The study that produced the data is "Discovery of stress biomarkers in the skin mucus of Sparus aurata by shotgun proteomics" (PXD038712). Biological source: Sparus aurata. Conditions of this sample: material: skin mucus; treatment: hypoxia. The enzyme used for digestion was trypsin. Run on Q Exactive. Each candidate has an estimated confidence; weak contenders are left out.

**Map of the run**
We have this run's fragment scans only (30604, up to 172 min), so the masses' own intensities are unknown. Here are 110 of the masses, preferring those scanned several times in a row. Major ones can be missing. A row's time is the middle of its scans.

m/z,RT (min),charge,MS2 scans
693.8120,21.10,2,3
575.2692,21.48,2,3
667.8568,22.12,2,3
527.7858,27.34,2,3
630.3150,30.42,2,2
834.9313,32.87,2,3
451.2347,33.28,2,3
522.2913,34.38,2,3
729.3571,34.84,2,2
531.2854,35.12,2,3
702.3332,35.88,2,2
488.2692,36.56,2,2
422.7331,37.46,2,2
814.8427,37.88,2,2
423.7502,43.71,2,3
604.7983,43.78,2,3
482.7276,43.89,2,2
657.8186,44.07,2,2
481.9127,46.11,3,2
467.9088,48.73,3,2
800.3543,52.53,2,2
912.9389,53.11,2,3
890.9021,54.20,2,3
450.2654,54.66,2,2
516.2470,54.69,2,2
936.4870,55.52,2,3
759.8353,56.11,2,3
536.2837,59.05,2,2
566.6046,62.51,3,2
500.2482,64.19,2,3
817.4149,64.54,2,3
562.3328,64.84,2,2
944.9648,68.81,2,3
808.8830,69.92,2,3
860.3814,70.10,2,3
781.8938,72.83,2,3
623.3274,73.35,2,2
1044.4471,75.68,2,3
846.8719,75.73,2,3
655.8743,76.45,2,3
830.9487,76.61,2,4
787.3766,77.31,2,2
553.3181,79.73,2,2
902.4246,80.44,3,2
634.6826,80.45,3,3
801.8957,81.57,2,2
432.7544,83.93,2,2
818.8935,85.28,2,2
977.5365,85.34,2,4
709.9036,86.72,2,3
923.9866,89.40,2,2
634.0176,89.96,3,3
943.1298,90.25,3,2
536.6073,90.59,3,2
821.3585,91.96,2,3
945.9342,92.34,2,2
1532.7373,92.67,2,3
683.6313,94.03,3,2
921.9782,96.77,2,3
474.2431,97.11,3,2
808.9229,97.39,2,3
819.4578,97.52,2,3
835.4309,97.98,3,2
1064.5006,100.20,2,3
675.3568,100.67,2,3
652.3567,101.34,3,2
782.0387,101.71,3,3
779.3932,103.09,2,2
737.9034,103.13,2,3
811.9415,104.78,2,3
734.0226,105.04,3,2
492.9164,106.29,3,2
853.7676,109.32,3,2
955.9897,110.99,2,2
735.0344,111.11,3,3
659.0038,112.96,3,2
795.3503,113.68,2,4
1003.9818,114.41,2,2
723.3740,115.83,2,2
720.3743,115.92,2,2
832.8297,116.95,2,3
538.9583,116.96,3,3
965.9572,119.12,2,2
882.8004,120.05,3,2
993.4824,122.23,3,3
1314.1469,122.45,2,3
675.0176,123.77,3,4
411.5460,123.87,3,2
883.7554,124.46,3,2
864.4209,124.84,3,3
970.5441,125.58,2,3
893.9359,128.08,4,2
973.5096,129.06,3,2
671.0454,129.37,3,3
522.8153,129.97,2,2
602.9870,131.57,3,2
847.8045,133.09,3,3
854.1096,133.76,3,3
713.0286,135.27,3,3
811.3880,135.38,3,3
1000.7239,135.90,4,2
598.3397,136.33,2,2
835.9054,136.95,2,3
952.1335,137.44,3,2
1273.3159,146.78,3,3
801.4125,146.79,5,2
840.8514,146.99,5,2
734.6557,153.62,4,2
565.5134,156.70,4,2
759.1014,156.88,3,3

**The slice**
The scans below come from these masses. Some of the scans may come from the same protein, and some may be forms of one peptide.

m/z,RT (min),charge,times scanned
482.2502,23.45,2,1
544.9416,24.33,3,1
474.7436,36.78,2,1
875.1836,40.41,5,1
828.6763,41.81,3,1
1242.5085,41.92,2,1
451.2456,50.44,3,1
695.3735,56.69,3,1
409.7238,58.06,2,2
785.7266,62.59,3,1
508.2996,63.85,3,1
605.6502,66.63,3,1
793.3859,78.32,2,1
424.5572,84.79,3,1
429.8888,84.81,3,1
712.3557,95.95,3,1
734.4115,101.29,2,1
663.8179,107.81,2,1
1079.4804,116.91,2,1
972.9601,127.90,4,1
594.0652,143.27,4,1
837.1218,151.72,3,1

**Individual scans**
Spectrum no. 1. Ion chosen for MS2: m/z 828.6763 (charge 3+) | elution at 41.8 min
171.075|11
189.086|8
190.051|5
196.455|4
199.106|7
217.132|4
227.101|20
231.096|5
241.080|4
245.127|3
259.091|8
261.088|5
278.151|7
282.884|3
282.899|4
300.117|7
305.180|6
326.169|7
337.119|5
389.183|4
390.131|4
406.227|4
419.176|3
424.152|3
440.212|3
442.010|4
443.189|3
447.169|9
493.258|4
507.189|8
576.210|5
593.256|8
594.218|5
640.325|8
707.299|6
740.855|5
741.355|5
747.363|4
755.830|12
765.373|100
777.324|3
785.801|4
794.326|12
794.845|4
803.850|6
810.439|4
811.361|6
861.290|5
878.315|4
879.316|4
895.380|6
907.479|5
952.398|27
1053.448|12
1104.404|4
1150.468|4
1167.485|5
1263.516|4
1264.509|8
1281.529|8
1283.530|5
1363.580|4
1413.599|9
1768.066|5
Match: STEEMEGNPEVNNTGTSNGEEMK
Probability: 0.99
Protein: Mono-ADP ribosylhydrolase 2 (macrod2, A0A671YPJ0)
Ions assigned: 171.075 b2-H2O+, 189.086 b2+, 278.151 y2+, 300.117 b3-H2O+, 326.169 internal PEV, 389.183 y3-H2O+, 390.131 internal EEM, 419.176 a4+, 440.212 internal NPEV, 447.169 b4+, 593.256 y5+, 707.299 y6+, 794.326 y7+, 794.845 y15-H2O++, 803.850 y15++, 861.290 b8-NH3+, 878.315 b8+, 879.316 b8+ 13C, 895.380 y8+, 952.398 y9+, 1053.448 y10+, 1104.404 b10+, 1150.468 y11-NH3+, 1167.485 y11+, 1263.516 y12-H2O+, 1264.509 y12-NH3+, 1281.529 y12+, 1363.580 y13-NH3+

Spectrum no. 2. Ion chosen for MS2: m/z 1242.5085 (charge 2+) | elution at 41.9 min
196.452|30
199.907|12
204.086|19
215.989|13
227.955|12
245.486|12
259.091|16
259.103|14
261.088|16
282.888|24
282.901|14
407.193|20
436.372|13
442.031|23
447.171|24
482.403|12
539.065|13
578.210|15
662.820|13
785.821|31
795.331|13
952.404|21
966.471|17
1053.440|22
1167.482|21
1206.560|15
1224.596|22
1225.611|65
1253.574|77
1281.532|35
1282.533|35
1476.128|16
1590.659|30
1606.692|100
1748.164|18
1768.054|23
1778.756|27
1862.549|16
The same neutral mass as scan 1, in a different charge state and at about the same time. Recurring here: that scan's b4+, y9+, y10+, y11+ and y12+.
Match: STEEMEGNPEVNNTGTSNGEEMK
Probability: 0.90
Protein: Mono-ADP ribosylhydrolase 2 (macrod2, A0A671YPJ0)
Ions assigned: 259.103 internal SNG, 407.193 y3+, 447.171 b4+, 578.210 b5+, 795.331 y15-NH3++, 952.404 y9+, 1053.440 y10+, 1167.482 y11+, 1281.532 y12+, 1282.533 y12+ 13C, 1606.692 y15+

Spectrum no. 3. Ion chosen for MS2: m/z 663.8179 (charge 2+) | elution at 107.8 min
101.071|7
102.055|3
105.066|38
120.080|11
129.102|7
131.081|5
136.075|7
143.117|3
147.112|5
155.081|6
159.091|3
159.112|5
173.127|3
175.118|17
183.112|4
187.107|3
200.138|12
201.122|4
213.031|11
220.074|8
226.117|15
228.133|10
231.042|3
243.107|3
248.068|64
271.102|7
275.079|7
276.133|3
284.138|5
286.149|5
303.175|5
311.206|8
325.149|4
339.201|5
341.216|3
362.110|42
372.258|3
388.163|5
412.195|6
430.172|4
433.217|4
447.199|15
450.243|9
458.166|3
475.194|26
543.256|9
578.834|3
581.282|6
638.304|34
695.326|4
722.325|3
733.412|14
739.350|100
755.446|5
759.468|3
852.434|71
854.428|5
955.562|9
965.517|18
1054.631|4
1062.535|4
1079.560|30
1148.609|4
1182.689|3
Match: SC(cam)NLITGMFQR
Probability: 0.99
Protein: Eukaryotic translation elongation factor 1 gamma (EEF1G, A0A671VRJ6)
Ions assigned: 101.071 Imm-Q, 120.080 Imm-F, 175.118 y1+, 200.138 internal NL-CO, 220.074 a2+, 228.133 internal NL, 248.068 b2+, 275.079 internal C(cam)N, 276.133 internal FQ, 286.149 y2-NH3+, 303.175 y2+, 341.216 internal NLI, 362.110 b3+, 388.163 internal C(cam)NL, 433.217 y3-NH3+, 447.199 a4+, 450.243 y3+, 458.166 b4-NH3+, 475.194 b4+, 581.282 y4+, 638.304 y5+, 722.325 y6-NH3+, 739.350 y6+, 852.434 y7+, 965.517 y8+, 1062.535 y9-NH3+, 1079.560 y9+

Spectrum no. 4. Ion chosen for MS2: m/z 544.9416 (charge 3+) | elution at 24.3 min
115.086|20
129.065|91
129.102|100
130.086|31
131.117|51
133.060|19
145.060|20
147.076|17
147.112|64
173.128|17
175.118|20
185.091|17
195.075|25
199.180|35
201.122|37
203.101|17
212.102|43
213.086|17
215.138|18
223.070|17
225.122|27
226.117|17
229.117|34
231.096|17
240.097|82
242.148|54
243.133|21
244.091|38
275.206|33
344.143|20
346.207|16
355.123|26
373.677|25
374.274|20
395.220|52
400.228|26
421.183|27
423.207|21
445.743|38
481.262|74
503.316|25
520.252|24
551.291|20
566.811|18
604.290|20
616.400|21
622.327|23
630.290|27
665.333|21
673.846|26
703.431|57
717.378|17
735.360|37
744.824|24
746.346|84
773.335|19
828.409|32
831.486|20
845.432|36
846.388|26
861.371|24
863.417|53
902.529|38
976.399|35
Match: EQDQTEAQSLEVKK
Probability: 0.99
Protein: Dynactin 3 (p22) (DCTN3, A0A671VMD5)
Ions assigned: 129.102 y1-H2O+, 130.086 y1-NH3+, 147.112 y1+, 240.097 b2-H2O+, 275.206 y2+, 355.123 b3-H2O+, 374.274 y3+, 503.316 y4+, 566.811 y10++, 616.400 y5+, 622.327 y11-NH3++, 703.431 y6+, 831.486 y7+, 902.529 y8+
Further peaks fit a co-eluting peptide: LQQLEEAQK, charge 2, m/z 543.79; its peaks: 242.148 b2+, 346.207 y3+, 604.290 y5+, 717.378 y6+, 845.432 y7+

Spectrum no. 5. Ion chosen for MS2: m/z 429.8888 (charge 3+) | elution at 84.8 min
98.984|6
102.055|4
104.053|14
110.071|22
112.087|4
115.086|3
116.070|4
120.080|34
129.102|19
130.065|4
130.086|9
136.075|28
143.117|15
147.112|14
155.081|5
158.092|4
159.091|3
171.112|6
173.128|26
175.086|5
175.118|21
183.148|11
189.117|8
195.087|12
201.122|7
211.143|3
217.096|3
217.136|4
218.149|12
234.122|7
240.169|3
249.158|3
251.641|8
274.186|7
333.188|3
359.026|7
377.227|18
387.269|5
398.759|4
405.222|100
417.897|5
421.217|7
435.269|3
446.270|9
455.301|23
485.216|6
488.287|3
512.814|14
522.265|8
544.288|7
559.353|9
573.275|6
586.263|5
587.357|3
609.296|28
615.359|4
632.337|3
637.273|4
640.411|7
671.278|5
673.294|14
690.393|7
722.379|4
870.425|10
Match: HGPIPLSTYM(ox)R
Probability: 0.99
Protein: Large ribosomal subunit protein eL21 (RPL21, A0A671TYS8)
Ions assigned: 104.053 Imm-M, 110.071 Imm-H, 112.087 Imm-R-NH3, 136.075 Imm-Y, 158.092 y1-NH3+, 175.118 y1+, 195.087 b2+, 251.641 b5++, 377.227 a4+, 405.222 b4+, 421.217 y3-CH4SO+, 485.216 y3+, 522.265 y4-CH4SO+, 586.263 y4+, 609.296 y5-CH4SO+, 615.359 b6+, 673.294 y5+, 722.379 y6-CH4SO+

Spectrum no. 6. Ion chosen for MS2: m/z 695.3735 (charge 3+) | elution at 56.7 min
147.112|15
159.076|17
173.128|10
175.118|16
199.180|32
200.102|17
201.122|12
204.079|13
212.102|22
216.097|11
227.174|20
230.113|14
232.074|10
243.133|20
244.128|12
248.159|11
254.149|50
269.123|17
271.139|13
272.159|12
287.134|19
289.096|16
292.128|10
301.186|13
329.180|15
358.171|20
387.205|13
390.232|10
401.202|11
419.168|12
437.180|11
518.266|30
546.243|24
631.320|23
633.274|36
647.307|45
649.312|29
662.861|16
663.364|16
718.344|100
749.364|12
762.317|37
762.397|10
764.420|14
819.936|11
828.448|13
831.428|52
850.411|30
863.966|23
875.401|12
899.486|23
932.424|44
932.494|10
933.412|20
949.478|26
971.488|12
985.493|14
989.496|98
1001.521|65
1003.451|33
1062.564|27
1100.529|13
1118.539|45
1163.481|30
Match: ASQAAQAVLDKPAAIGSDAATK
Probability: 0.99
Protein: Very long-chain specific acyl-CoA dehydrogenase, mitochondrial (ACADVL, A0A671WET0)
Ions assigned: 147.112 y1+, 159.076 b2+, 244.128 y5-H2O++, 248.159 y2+, 269.123 b3-H2O+, 271.139 internal QAA, 287.134 b3+, 301.186 y3-H2O+, 329.180 internal AIGS, 358.171 b4+, 390.232 y4+, 649.312 y7+, 762.397 y8+, 764.420 y16++, 819.936 y17-NH3++, 828.448 y17++, 863.966 y18++, 899.486 y19++, 1001.521 y11+

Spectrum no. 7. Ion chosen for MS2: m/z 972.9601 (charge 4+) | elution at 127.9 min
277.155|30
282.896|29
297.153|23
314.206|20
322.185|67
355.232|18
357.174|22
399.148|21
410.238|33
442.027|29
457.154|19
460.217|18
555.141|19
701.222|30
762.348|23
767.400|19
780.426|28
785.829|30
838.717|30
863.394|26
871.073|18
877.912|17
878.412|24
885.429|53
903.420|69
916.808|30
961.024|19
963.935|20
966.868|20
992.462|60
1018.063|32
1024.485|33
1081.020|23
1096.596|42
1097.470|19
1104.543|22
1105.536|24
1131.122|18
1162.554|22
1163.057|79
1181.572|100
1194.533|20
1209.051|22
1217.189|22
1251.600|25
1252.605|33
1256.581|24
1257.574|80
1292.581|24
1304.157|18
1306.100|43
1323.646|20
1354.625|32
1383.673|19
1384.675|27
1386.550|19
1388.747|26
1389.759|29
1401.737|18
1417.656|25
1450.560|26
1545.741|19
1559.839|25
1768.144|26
Match: IIEFMHNPQAPPPPEQSWEDKPSSVSHLGSEDFR
Probability: 0.60
Protein: Protein disulfide-isomerase A5 (PDIA5, A0A671XHK1), if the peptide is right
Ions assigned: 297.153 internal PQA, 322.185 y2+, 838.717 y22+++, 871.073 y23+++, 885.429 b7+, 903.420 y24+++, 1181.572 b10+, 1209.051 y21++, 1257.574 y22++, 1306.100 y23++, 1354.625 y24++, 1417.656 y13+

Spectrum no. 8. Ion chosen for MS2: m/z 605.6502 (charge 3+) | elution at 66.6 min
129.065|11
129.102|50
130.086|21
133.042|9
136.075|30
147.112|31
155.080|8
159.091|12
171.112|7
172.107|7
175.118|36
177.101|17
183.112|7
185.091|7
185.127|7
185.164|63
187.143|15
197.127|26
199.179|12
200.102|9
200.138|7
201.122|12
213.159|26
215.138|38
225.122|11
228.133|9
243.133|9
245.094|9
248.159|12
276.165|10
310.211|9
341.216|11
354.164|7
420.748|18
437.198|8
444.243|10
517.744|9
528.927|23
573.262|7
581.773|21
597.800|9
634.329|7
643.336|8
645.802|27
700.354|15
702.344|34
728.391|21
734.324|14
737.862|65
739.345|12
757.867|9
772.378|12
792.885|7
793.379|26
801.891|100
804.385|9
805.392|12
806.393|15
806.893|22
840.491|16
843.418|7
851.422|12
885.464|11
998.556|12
Match: LVQALQQSGRPAEMMR
Probability: 0.99
Protein: Thymidylate kinase (DTYMK, A0A671VTC9)
Ions assigned: 172.107 internal QA-CO, 175.118 y1+, 185.127 internal AL, 185.164 a2+, 200.102 internal QA, 200.138 internal VQ-CO, 213.159 b2+, 228.133 internal VQ, 341.216 b3+, 437.198 y3+, 517.744 y9++, 573.262 y10-NH3++, 581.773 y10++, 645.802 y11++, 702.344 y12++, 734.324 y6+, 737.862 y13++, 792.885 y14-H2O++, 793.379 y14-NH3++, 801.891 y14++, 851.422 y15++

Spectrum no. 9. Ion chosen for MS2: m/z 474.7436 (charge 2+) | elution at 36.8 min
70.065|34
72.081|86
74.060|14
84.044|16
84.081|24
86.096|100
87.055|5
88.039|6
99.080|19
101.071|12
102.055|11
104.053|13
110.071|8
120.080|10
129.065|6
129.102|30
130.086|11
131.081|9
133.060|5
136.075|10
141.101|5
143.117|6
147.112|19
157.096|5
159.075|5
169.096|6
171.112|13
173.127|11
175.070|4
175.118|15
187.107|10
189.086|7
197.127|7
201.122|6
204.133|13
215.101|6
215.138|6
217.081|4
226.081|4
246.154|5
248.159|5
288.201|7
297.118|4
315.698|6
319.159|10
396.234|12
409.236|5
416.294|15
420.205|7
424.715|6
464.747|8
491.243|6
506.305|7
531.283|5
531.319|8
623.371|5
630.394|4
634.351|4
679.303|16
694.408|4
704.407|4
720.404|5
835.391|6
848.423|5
Match: LGVGMATN(deam)GK
Probability: 0.99
Protein: Im:7150988 (LOC115581205, A0A671YVP4)
Ions assigned: 72.081 Imm-V, 74.060 Imm-T, 84.081 Imm-K-NH3, 86.096 Imm-L/I, 104.053 Imm-M, 129.102 y1-H2O+, 130.086 y1-NH3+, 143.117 a2+, 147.112 y1+, 157.096 internal GV, 171.112 b2+, 187.107 y2-NH3+, 189.086 internal TN(deam)-CO, 204.133 y2+, 217.081 internal TN(deam), 319.159 y3+, 420.205 y4+, 491.243 y5+, 679.303 y7+, 835.391 y9+

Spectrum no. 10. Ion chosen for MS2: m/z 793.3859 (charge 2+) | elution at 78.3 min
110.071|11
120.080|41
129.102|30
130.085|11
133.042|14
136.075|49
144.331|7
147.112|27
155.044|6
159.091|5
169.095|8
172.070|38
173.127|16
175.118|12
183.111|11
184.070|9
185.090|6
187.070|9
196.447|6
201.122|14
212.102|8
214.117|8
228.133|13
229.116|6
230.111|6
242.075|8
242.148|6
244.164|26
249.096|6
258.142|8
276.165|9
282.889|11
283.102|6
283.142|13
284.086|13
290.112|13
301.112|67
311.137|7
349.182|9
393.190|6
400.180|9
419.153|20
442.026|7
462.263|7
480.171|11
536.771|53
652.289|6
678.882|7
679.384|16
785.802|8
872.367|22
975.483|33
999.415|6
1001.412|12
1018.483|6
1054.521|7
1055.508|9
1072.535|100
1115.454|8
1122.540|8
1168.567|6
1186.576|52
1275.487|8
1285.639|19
Match: NGEVNPPTWELSSR
Probability: 0.99
Protein: Adenosine deaminase RNA specific (adar, A0A671WCS5)
Ions assigned: 155.044 b2-NH3+, 159.091 Imm-W, 172.070 b2+, 173.127 internal LS-CO, 175.118 y1+, 183.111 internal LS-H2O, 187.070 internal GE, 201.122 internal LS, 212.102 internal NP, 214.117 internal VN, 229.116 internal EV, 283.102 b3-H2O+, 284.086 b3-NH3+, 301.112 b3+, 349.182 y3+, 400.180 b4+, 462.263 y4+, 536.771 y9++, 975.483 y8+, 1054.521 y9-H2O+, 1055.508 y9-NH3+, 1072.535 y9+, 1168.567 y10-H2O+, 1186.576 y10+, 1285.639 y11+

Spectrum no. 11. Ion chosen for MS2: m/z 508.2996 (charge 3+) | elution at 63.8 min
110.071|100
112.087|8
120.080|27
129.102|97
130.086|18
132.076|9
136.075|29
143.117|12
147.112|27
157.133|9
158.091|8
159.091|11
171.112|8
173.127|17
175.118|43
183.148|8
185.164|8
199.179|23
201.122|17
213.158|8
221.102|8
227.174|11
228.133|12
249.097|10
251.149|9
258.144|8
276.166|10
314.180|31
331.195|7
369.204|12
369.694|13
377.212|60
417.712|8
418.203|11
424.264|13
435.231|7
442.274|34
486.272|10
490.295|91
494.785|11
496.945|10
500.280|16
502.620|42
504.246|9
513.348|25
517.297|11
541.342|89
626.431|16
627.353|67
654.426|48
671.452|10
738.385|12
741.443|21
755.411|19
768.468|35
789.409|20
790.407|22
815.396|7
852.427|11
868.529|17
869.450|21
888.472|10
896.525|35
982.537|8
Match: RALTVLNQHLTTR
Probability: 0.99
Protein: Eukaryotic translation elongation factor 1 gamma (EEF1G, A0A671VRJ6)
Ions assigned: 110.071 Imm-H, 112.087 Imm-R-NH3, 158.091 y1-NH3+, 173.127 internal TV-CO, 175.118 y1+, 185.164 internal VL-CO, 201.122 internal TV, 213.158 internal VL, 228.133 internal LN, 251.149 internal HL, 276.166 y2+, 314.180 y5++, 369.204 y6-H2O++, 369.694 y6-NH3++, 377.212 y3+, 424.264 b4-H2O+, 435.231 y7++, 442.274 b4+, 490.295 y4+, 502.620 prec-NH3+++, 513.348 a5+, 517.297 b9++, 541.342 b5+, 626.431 a6+, 627.353 y5+, 654.426 b6+, 738.385 y6-NH3+, 755.411 y6+, 768.468 b7+, 852.427 y7-NH3+, 868.529 a8+, 869.450 y7+, 896.525 b8+, 982.537 y8+

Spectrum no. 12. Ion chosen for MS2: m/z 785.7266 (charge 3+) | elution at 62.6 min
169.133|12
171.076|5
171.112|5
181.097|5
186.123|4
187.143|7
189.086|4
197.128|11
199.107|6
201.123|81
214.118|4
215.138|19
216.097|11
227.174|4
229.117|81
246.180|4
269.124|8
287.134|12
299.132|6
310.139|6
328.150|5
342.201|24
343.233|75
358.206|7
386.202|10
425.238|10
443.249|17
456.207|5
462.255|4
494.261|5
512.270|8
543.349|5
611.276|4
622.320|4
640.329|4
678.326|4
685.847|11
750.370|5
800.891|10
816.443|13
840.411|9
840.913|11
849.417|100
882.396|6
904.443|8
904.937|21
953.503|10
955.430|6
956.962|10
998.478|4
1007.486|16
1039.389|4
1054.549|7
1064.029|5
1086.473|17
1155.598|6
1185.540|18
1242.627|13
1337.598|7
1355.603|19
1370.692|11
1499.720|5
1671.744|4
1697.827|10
Match: DLLTSQPTEGASTTHGSETVPVK
Probability: 0.99
Protein: Survival of motor neuron-related-splicing factor 30 (SMNDC1, A0A671UZZ2)
Ions assigned: 169.133 internal VP-CO, 171.076 internal TS-H2O, 171.112 internal PT-CO, 181.097 internal PT-H2O, 187.143 internal LT-CO, 189.086 internal TS, 197.128 internal VP, 199.107 internal PT, 201.123 a2+, 215.138 internal LT, 216.097 internal SQ, 227.174 internal LL, 229.117 b2+, 246.180 y2+, 310.139 internal PTE-H2O, 328.150 internal PTE, 342.201 b3+, 343.233 y3+, 425.238 b4-H2O+, 443.249 b4+, 456.207 internal QPTE, 512.270 b5-H2O+, 543.349 y5+, 640.329 b6-H2O+, 685.847 y14++, 750.370 y15++, 800.891 y16++, 816.443 y8+, 840.411 y17-H2O++, 840.913 y17-NH3++, 849.417 y17++, 904.443 y18-H2O++, 904.937 y18-NH3++, 953.503 y9+, 956.962 y19++, 1007.486 y20++, 1054.549 y10+, 1064.029 y21++, 1155.598 y11+, 1242.627 y12+, 1370.692 y14+, 1499.720 y15+, 1697.827 y17+

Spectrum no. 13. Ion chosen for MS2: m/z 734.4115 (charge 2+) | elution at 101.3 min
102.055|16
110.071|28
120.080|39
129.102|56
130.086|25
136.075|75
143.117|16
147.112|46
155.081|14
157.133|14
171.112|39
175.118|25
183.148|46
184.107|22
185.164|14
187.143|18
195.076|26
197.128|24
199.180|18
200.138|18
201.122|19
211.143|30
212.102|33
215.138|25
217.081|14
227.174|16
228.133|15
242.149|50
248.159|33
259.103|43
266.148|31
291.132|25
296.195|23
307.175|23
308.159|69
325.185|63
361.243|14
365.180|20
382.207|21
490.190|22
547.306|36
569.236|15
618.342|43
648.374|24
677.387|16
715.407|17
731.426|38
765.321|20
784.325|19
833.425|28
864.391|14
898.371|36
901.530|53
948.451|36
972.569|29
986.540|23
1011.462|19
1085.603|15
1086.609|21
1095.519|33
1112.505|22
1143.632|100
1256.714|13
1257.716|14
Match: NPIGNAGLLAGEITK
Probability: 0.99
Protein: Very long-chain specific acyl-CoA dehydrogenase, mitochondrial (ACADVL, A0A671WET0)
Ions assigned: 102.055 Imm-E, 129.102 y1-H2O+, 130.086 y1-NH3+, 143.117 internal IG-CO, 147.112 y1+, 171.112 internal IG, 183.148 internal PI-CO, 184.107 a2+, 187.143 internal IT-CO, 195.076 b2-NH3+, 197.128 internal IT-H2O, 199.180 internal LL-CO, 211.143 internal PI, 212.102 b2+, 215.138 internal IT, 227.174 internal LL, 242.149 internal AGL, 248.159 y2+, 307.175 b3-H2O+, 308.159 b3-NH3+, 325.185 b3+, 361.243 y3+, 365.180 b4-NH3+, 382.207 b4+, 547.306 y5+, 618.342 y6+, 677.387 y14++, 731.426 y7+, 901.530 y9+, 972.569 y10+, 1086.609 y11+, 1143.632 y12+, 1256.714 y13+, 1257.716 y13+ 13C

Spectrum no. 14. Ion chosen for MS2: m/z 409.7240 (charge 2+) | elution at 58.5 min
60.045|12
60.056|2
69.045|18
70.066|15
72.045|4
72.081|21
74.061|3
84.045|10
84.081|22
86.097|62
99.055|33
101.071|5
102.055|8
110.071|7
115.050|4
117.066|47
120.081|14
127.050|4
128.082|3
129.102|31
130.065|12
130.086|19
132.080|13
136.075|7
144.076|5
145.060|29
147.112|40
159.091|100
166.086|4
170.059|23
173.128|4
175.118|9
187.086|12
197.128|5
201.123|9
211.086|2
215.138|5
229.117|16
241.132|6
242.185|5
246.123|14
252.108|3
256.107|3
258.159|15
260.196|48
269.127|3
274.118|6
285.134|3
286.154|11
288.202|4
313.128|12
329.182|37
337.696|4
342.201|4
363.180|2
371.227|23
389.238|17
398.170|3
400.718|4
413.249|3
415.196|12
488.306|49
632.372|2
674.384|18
Match: GSWVELK
Probability: 0.99
Protein: Large ribosomal subunit protein eL21 (RPL21, A0A671TYS8)
Ions assigned: 60.045 Imm-S, 72.081 Imm-V, 84.045 Imm-E-H2O, 84.081 Imm-K-NH3, 86.097 Imm-L/I, 102.055 Imm-E, 117.066 a2+, 127.050 b2-H2O+, 129.102 y1-H2O+, 130.086 y1-NH3+, 145.060 b2+, 147.112 y1+, 159.091 Imm-W, 201.123 internal VE-CO, 229.117 internal VE, 242.185 y2-H2O+, 246.123 internal SW-CO, 256.107 internal SW-H2O, 258.159 internal WV-CO, 260.196 y2+, 274.118 internal SW, 286.154 internal WV, 313.128 b3-H2O+, 329.182 y5-NH3++, 337.696 y5++, 342.201 internal VEL, 371.227 y3-H2O+, 389.238 y3+, 400.718 prec-H2O++, 415.196 internal WVE, 488.306 y4+, 674.384 y5+

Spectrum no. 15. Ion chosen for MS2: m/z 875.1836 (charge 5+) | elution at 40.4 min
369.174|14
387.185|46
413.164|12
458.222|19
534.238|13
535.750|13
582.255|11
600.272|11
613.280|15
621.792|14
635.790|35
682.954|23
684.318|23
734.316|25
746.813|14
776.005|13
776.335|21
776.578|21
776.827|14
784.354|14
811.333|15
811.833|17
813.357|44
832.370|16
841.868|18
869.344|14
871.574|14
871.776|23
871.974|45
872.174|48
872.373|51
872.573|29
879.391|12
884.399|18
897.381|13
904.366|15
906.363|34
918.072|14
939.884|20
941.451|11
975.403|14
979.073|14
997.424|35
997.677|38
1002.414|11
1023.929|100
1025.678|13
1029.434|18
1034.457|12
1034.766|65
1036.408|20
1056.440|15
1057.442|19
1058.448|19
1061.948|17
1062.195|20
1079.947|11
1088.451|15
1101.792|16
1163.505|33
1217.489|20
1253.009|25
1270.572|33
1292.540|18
Match: no confident match

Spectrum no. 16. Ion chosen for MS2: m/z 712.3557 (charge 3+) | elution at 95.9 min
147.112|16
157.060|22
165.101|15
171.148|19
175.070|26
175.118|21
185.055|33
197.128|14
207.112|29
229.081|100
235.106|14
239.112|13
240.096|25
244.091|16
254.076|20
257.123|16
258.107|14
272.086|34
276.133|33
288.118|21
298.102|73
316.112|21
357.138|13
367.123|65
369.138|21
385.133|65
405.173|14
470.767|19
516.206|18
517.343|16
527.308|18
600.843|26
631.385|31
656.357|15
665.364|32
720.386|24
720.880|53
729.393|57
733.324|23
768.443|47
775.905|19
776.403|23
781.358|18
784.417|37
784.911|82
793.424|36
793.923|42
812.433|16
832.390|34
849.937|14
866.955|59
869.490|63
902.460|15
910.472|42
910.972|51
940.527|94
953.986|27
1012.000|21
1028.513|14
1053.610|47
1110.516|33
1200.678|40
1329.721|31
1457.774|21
Match: (ac)-ADSSFQQEFLATHNTLRK
Probability: 0.99
Protein: Im:7150988 (LOC115581205, A0A671YVP4)
Ions assigned: 147.112 y1+, 157.060 internal SS-H2O, 175.070 internal SS, 207.112 internal SF-CO, 229.081 b2+, 235.106 internal SF, 239.112 internal TH, 240.096 internal QE-H2O, 257.123 internal QQ, 258.107 internal QE, 276.133 internal FQ, 288.118 a3+, 298.102 b3-H2O+, 316.112 b3+, 385.133 b4-H2O+, 405.173 internal QEF, 470.767 y8++, 517.343 y4+, 527.308 y9++, 600.843 y10++, 631.385 y5+, 656.357 y11-H2O++, 665.364 y11++, 720.386 y12-H2O++, 720.880 y12-NH3++, 729.393 y12++, 768.443 y6+, 784.417 y13-H2O++, 784.911 y13-NH3++, 793.424 y13++, 793.923 y13++ 13C, 866.955 y14++, 869.490 y7+, 910.472 y15++, 910.972 y15++ 13C, 940.527 y8+, 953.986 y16++, 1053.610 y9+, 1200.678 y10+, 1329.721 y11+, 1457.774 y12+

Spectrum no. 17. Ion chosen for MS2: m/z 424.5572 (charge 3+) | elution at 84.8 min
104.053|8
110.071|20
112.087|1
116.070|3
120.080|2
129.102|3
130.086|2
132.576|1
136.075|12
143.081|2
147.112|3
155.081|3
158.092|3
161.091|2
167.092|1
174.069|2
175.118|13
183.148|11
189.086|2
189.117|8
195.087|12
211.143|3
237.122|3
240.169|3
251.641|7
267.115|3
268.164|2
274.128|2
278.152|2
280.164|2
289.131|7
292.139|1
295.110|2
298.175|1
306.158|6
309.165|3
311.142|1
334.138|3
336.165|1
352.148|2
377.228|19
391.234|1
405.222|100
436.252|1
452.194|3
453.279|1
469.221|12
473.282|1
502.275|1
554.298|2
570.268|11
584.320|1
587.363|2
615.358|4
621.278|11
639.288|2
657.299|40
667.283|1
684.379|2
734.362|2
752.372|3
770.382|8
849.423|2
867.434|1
Relative to scan 5, this peptide measures about 15.99 Da lighter. Shared peaks include that scan's b2+, b4+, b5++, b6+ and y1+. Shifted by that mass: that scan's y3+ to 469.221, y4+ to 570.268, y5+ to 657.299.
Match: HGPIPLSTYMR
Probability: 0.99
Protein: Large ribosomal subunit protein eL21 (RPL21, A0A671TYS8)
Ions assigned: 104.053 Imm-M, 110.071 Imm-H, 112.087 Imm-R-NH3, 136.075 Imm-Y, 155.081 internal GP, 158.092 y1-NH3+, 161.091 internal ST-CO, 167.092 a2+, 175.118 y1+, 183.148 internal PI-CO, 189.086 internal ST, 195.087 b2+, 211.143 internal PI, 251.641 b5++, 267.115 internal YM-CO, 268.164 internal GPI, 274.128 b3-H2O+, 280.164 internal PLS-H2O, 289.131 y2-NH3+, 292.139 b3+, 295.110 internal YM, 298.175 internal PLS, 306.158 y2+, 334.138 internal STY-H2O, 352.148 internal STY, 377.228 a4+, 405.222 b4+, 452.194 y3-NH3+, 469.221 y3+, 502.275 b5+, 570.268 y4+, 587.363 a6+, 615.358 b6+, 639.288 y5-H2O+, 657.299 y5+, 684.379 b7-H2O+, 752.372 y6-H2O+, 770.382 y6+, 849.423 y7-H2O+, 867.434 y7+

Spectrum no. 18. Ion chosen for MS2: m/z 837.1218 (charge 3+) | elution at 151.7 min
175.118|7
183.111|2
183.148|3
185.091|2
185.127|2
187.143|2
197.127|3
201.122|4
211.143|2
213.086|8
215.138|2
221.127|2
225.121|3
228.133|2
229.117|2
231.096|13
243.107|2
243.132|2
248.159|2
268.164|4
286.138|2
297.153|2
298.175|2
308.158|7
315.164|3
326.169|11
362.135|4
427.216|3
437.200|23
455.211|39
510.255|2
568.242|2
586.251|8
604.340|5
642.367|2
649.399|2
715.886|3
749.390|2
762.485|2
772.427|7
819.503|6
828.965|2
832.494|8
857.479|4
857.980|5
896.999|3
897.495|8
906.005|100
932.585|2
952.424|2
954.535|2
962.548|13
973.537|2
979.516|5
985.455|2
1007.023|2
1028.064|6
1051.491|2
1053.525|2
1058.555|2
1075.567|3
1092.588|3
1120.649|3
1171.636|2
Match: (pyro)-QLTEMLPGILNQLGADSLTSLRR
Probability: 0.99
Protein: Transcription factor BTF3 (BTF3, A0A671VZR6)
Ions assigned: 175.118 y1+, 183.111 internal SL-H2O, 183.148 internal LP-CO, 187.143 internal LT-CO, 197.127 a2+, 201.122 internal SL, 211.143 internal LP, 213.086 internal TE-H2O, 215.138 internal LT, 225.121 b2+, 228.133 internal LN, 231.096 internal TE, 243.107 internal NQ, 268.164 internal LPG, 298.175 a3+, 308.158 b3-H2O+, 326.169 b3+, 362.135 internal TEM, 427.216 a4+, 437.200 b4-H2O+, 455.211 b4+, 568.242 b5-H2O+, 586.251 b5+, 715.886 y13++, 772.427 y14++, 828.965 y15++, 832.494 y7+, 857.479 y16++, 857.980 y16++ 13C, 896.999 y17-H2O++, 897.495 y17-NH3++, 906.005 y17++, 962.548 y18++, 1028.064 y19++, 1058.555 y10-NH3+, 1092.588 y20++, 1171.636 y11-NH3+

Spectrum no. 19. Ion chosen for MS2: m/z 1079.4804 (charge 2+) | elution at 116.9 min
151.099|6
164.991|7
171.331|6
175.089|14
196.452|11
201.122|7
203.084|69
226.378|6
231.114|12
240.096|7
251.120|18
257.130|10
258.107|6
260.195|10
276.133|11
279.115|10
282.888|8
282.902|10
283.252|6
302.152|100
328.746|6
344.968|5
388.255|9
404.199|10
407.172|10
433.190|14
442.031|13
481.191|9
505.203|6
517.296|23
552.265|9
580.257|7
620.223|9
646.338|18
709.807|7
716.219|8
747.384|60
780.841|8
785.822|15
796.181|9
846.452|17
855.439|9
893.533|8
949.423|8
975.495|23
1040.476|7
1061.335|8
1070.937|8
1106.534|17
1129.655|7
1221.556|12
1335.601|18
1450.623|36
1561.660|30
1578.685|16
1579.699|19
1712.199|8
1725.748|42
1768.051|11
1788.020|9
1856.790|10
Match: MAVMFQDNDMEVTEEQLK
Probability: 0.99
Protein: Mono-ADP ribosylhydrolase 2 (macrod2, A0A671YPJ0)
Ions assigned: 175.089 a2+, 201.122 internal VT, 203.084 b2+, 231.114 internal VM, 240.096 internal EQ-H2O, 251.120 internal MF-CO, 258.107 internal EQ, 260.195 y2+, 276.133 internal FQ, 279.115 internal MF, 302.152 b3+, 388.255 y3+, 407.172 internal MFQ, 433.190 b4+, 505.203 internal FQDN, 517.296 y4+, 552.265 a5+, 580.257 b5+, 646.338 y5+, 747.384 y6+, 780.841 y13-H2O++, 846.452 y7+, 975.495 y8+, 1106.534 y9+, 1221.556 y10+, 1335.601 y11+, 1450.623 y12+, 1561.660 y13-NH3+, 1578.685 y13+, 1579.699 y13+ 13C, 1725.748 y14+, 1856.790 y15+

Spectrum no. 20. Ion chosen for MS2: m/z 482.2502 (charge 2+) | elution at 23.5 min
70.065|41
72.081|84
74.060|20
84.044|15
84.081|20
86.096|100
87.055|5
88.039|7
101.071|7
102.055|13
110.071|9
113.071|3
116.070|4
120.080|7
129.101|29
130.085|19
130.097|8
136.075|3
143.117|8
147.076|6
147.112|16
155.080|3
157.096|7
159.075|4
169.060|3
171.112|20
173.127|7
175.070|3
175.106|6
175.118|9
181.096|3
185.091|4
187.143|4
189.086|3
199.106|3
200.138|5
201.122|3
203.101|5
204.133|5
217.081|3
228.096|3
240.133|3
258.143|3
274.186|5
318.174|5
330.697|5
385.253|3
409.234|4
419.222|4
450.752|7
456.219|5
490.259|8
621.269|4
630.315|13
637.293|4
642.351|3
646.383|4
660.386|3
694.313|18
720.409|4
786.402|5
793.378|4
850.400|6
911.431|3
Compared with scan 9, the neutral mass is about 15.01 Da heavier. Shared peaks include scan 9's b2+, y1+ and y2+. Shifted by that mass: that scan's y7+ to 694.313, y9+ to 850.400.
Match: LGVGM(ox)ATNGK
Probability: 0.99
Protein: Im:7150988 (LOC115581205, A0A671YVP4)
Ions assigned: 72.081 Imm-V, 74.060 Imm-T, 84.081 Imm-K-NH3, 86.096 Imm-L/I, 87.055 Imm-N, 129.101 y1-H2O+, 130.085 y1-NH3+, 143.117 a2+, 147.112 y1+, 157.096 internal GV, 171.112 b2+, 204.133 y2+, 318.174 y3+, 419.222 y4+, 456.219 b5-H2O+, 490.259 y5+, 630.315 y7-CH4SO+, 637.293 y6+, 694.313 y7+, 786.402 y9-CH4SO+, 793.378 y8+, 850.400 y9+

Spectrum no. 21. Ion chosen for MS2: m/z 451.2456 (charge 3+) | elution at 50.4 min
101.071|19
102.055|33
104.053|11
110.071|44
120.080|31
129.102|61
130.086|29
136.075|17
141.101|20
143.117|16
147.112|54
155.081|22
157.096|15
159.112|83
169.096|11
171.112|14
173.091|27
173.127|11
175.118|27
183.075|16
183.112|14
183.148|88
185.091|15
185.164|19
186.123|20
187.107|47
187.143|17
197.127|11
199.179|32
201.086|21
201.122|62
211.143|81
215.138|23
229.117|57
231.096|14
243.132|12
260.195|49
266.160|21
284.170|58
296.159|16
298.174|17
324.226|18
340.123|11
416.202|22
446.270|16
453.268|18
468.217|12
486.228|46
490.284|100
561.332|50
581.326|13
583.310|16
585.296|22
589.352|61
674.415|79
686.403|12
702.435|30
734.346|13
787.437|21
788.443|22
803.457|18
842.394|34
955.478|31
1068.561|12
Match: VSPLIEQVSDHK
Probability: 0.99
Protein: Protein disulfide-isomerase A5 (PDIA5, A0A671XHK1)
Ions assigned: 101.071 Imm-Q, 102.055 Imm-E, 110.071 Imm-H, 129.102 y1-H2O+, 130.086 y1-NH3+, 147.112 y1+, 159.112 a2+, 169.096 b2-H2O+, 187.107 b2+, 266.160 y2-H2O+, 284.170 y2+, 298.174 internal SPL, 324.226 internal PLI, 340.123 internal SDH, 453.268 internal PLIE, 468.217 y4-H2O+, 486.228 y4+, 581.326 internal PLIEQ, 583.310 y10++, 585.296 y5+, 842.394 y7+, 955.478 y8+

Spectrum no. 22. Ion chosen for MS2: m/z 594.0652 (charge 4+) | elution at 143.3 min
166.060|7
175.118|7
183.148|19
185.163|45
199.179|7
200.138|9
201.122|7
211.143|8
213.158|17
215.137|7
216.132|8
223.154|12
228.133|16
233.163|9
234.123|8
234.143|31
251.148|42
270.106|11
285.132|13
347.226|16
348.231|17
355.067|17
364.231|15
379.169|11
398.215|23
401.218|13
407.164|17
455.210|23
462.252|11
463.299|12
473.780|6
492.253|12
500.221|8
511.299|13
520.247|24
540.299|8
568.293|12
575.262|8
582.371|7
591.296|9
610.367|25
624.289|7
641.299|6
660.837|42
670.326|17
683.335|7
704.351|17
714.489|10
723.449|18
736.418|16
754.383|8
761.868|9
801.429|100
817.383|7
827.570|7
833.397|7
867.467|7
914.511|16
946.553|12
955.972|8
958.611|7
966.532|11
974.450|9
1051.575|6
Match: VLLHFIQDSPGDHLPLEDISK
Probability: 0.99
Protein: Prostamide/prostaglandin F synthase (prxl2b, A0A671W319)
Ions assigned: 183.148 internal LP-CO, 185.163 a2+, 201.122 internal IS, 211.143 internal LP, 213.158 b2+, 216.132 y2-H2O+, 223.154 internal LH-CO, 234.143 y2+, 251.148 internal LH, 270.106 internal PGD, 285.132 internal HF, 347.226 y3+, 364.231 internal LLH, 398.215 internal LHF, 401.218 y7++, 407.164 internal PGDH, 455.210 internal PLED, 462.252 y4+, 463.299 b4+, 511.299 internal LLHF, 520.247 internal PGDHL, 568.293 internal PLEDI, 582.371 a5+, 591.296 y5+, 610.367 b5+, 660.837 y12++, 683.335 y18+++, 704.351 y13++, 723.449 b6+, 761.868 y14++, 801.429 y7+, 817.383 y15-NH3++, 914.511 y8+, 955.972 y17++, 966.532 b8+, 1051.575 y9+

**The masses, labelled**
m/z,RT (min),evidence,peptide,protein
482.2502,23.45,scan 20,LGVGM(ox)ATNGK,Im:7150988 (A0A671YVP4)
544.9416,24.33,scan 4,EQDQTEAQSLEVKK,DCTN3
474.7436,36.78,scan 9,LGVGMATN(deam)GK,Im:7150988 (A0A671YVP4)
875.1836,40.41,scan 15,unknown,-
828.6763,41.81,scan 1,STEEMEGNPEVNNTGTSNGEEMK,macrod2
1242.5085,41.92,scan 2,STEEMEGNPEVNNTGTSNGEEMK,macrod2
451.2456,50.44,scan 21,VSPLIEQVSDHK,PDIA5
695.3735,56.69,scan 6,ASQAAQAVLDKPAAIGSDAATK,ACADVL
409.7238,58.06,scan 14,GSWVELK,RPL21
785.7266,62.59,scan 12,DLLTSQPTEGASTTHGSETVPVK,SMNDC1
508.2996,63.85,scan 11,RALTVLNQHLTTR,EEF1G
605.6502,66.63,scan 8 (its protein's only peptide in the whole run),LVQALQQSGRPAEMMR,DTYMK (rests on one peptide)
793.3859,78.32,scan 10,NGEVNPPTWELSSR,adar
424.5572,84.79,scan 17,HGPIPLSTYMR,RPL21
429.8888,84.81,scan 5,HGPIPLSTYM(ox)R,RPL21
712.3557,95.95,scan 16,(ac)-ADSSFQQEFLATHNTLRK,Im:7150988 (A0A671YVP4)
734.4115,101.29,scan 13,NPIGNAGLLAGEITK,ACADVL
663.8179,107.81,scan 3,SC(cam)NLITGMFQR,EEF1G
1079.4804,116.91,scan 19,MAVMFQDNDMEVTEEQLK,macrod2
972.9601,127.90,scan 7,IIEFMHNPQAPPPPEQSWEDKPSSVSHLGSEDFR (uncertain),"PDIA5, if the peptide is right"
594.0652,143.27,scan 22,VLLHFIQDSPGDHLPLEDISK,prxl2b
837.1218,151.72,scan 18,(pyro)-QLTEMLPGILNQLGADSLTSLRR,BTF3

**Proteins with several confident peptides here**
- Scans 1, 2 and 19: 2 peptides of Mono-ADP ribosylhydrolase 2 (macrod2, A0A671YPJ0). These scans cover residues 230-247 and 378-400 of its 427 residues.
- Scans 3 and 11: 2 peptides of Eukaryotic translation elongation factor 1 gamma (EEF1G, A0A671VRJ6). These scans cover residues 137-149 and 338-348 of its 429 residues.
- Scans 5, 14 and 17: 2 peptides of Large ribosomal subunit protein eL21 (RPL21, A0A671TYS8). These scans cover residues 22-32 and 123-129 of its 160 residues.
- Scans 6 and 13: 2 peptides of Very long-chain specific acyl-CoA dehydrogenase, mitochondrial (ACADVL, A0A671WET0). These scans cover residues 43-64 and 498-512 of its 659 residues.
- Scans 9, 16 and 20: 2 peptides of Im:7150988 (LOC115581205, A0A671YVP4). These scans cover residues 2-19 and 112-121 of its 149 residues.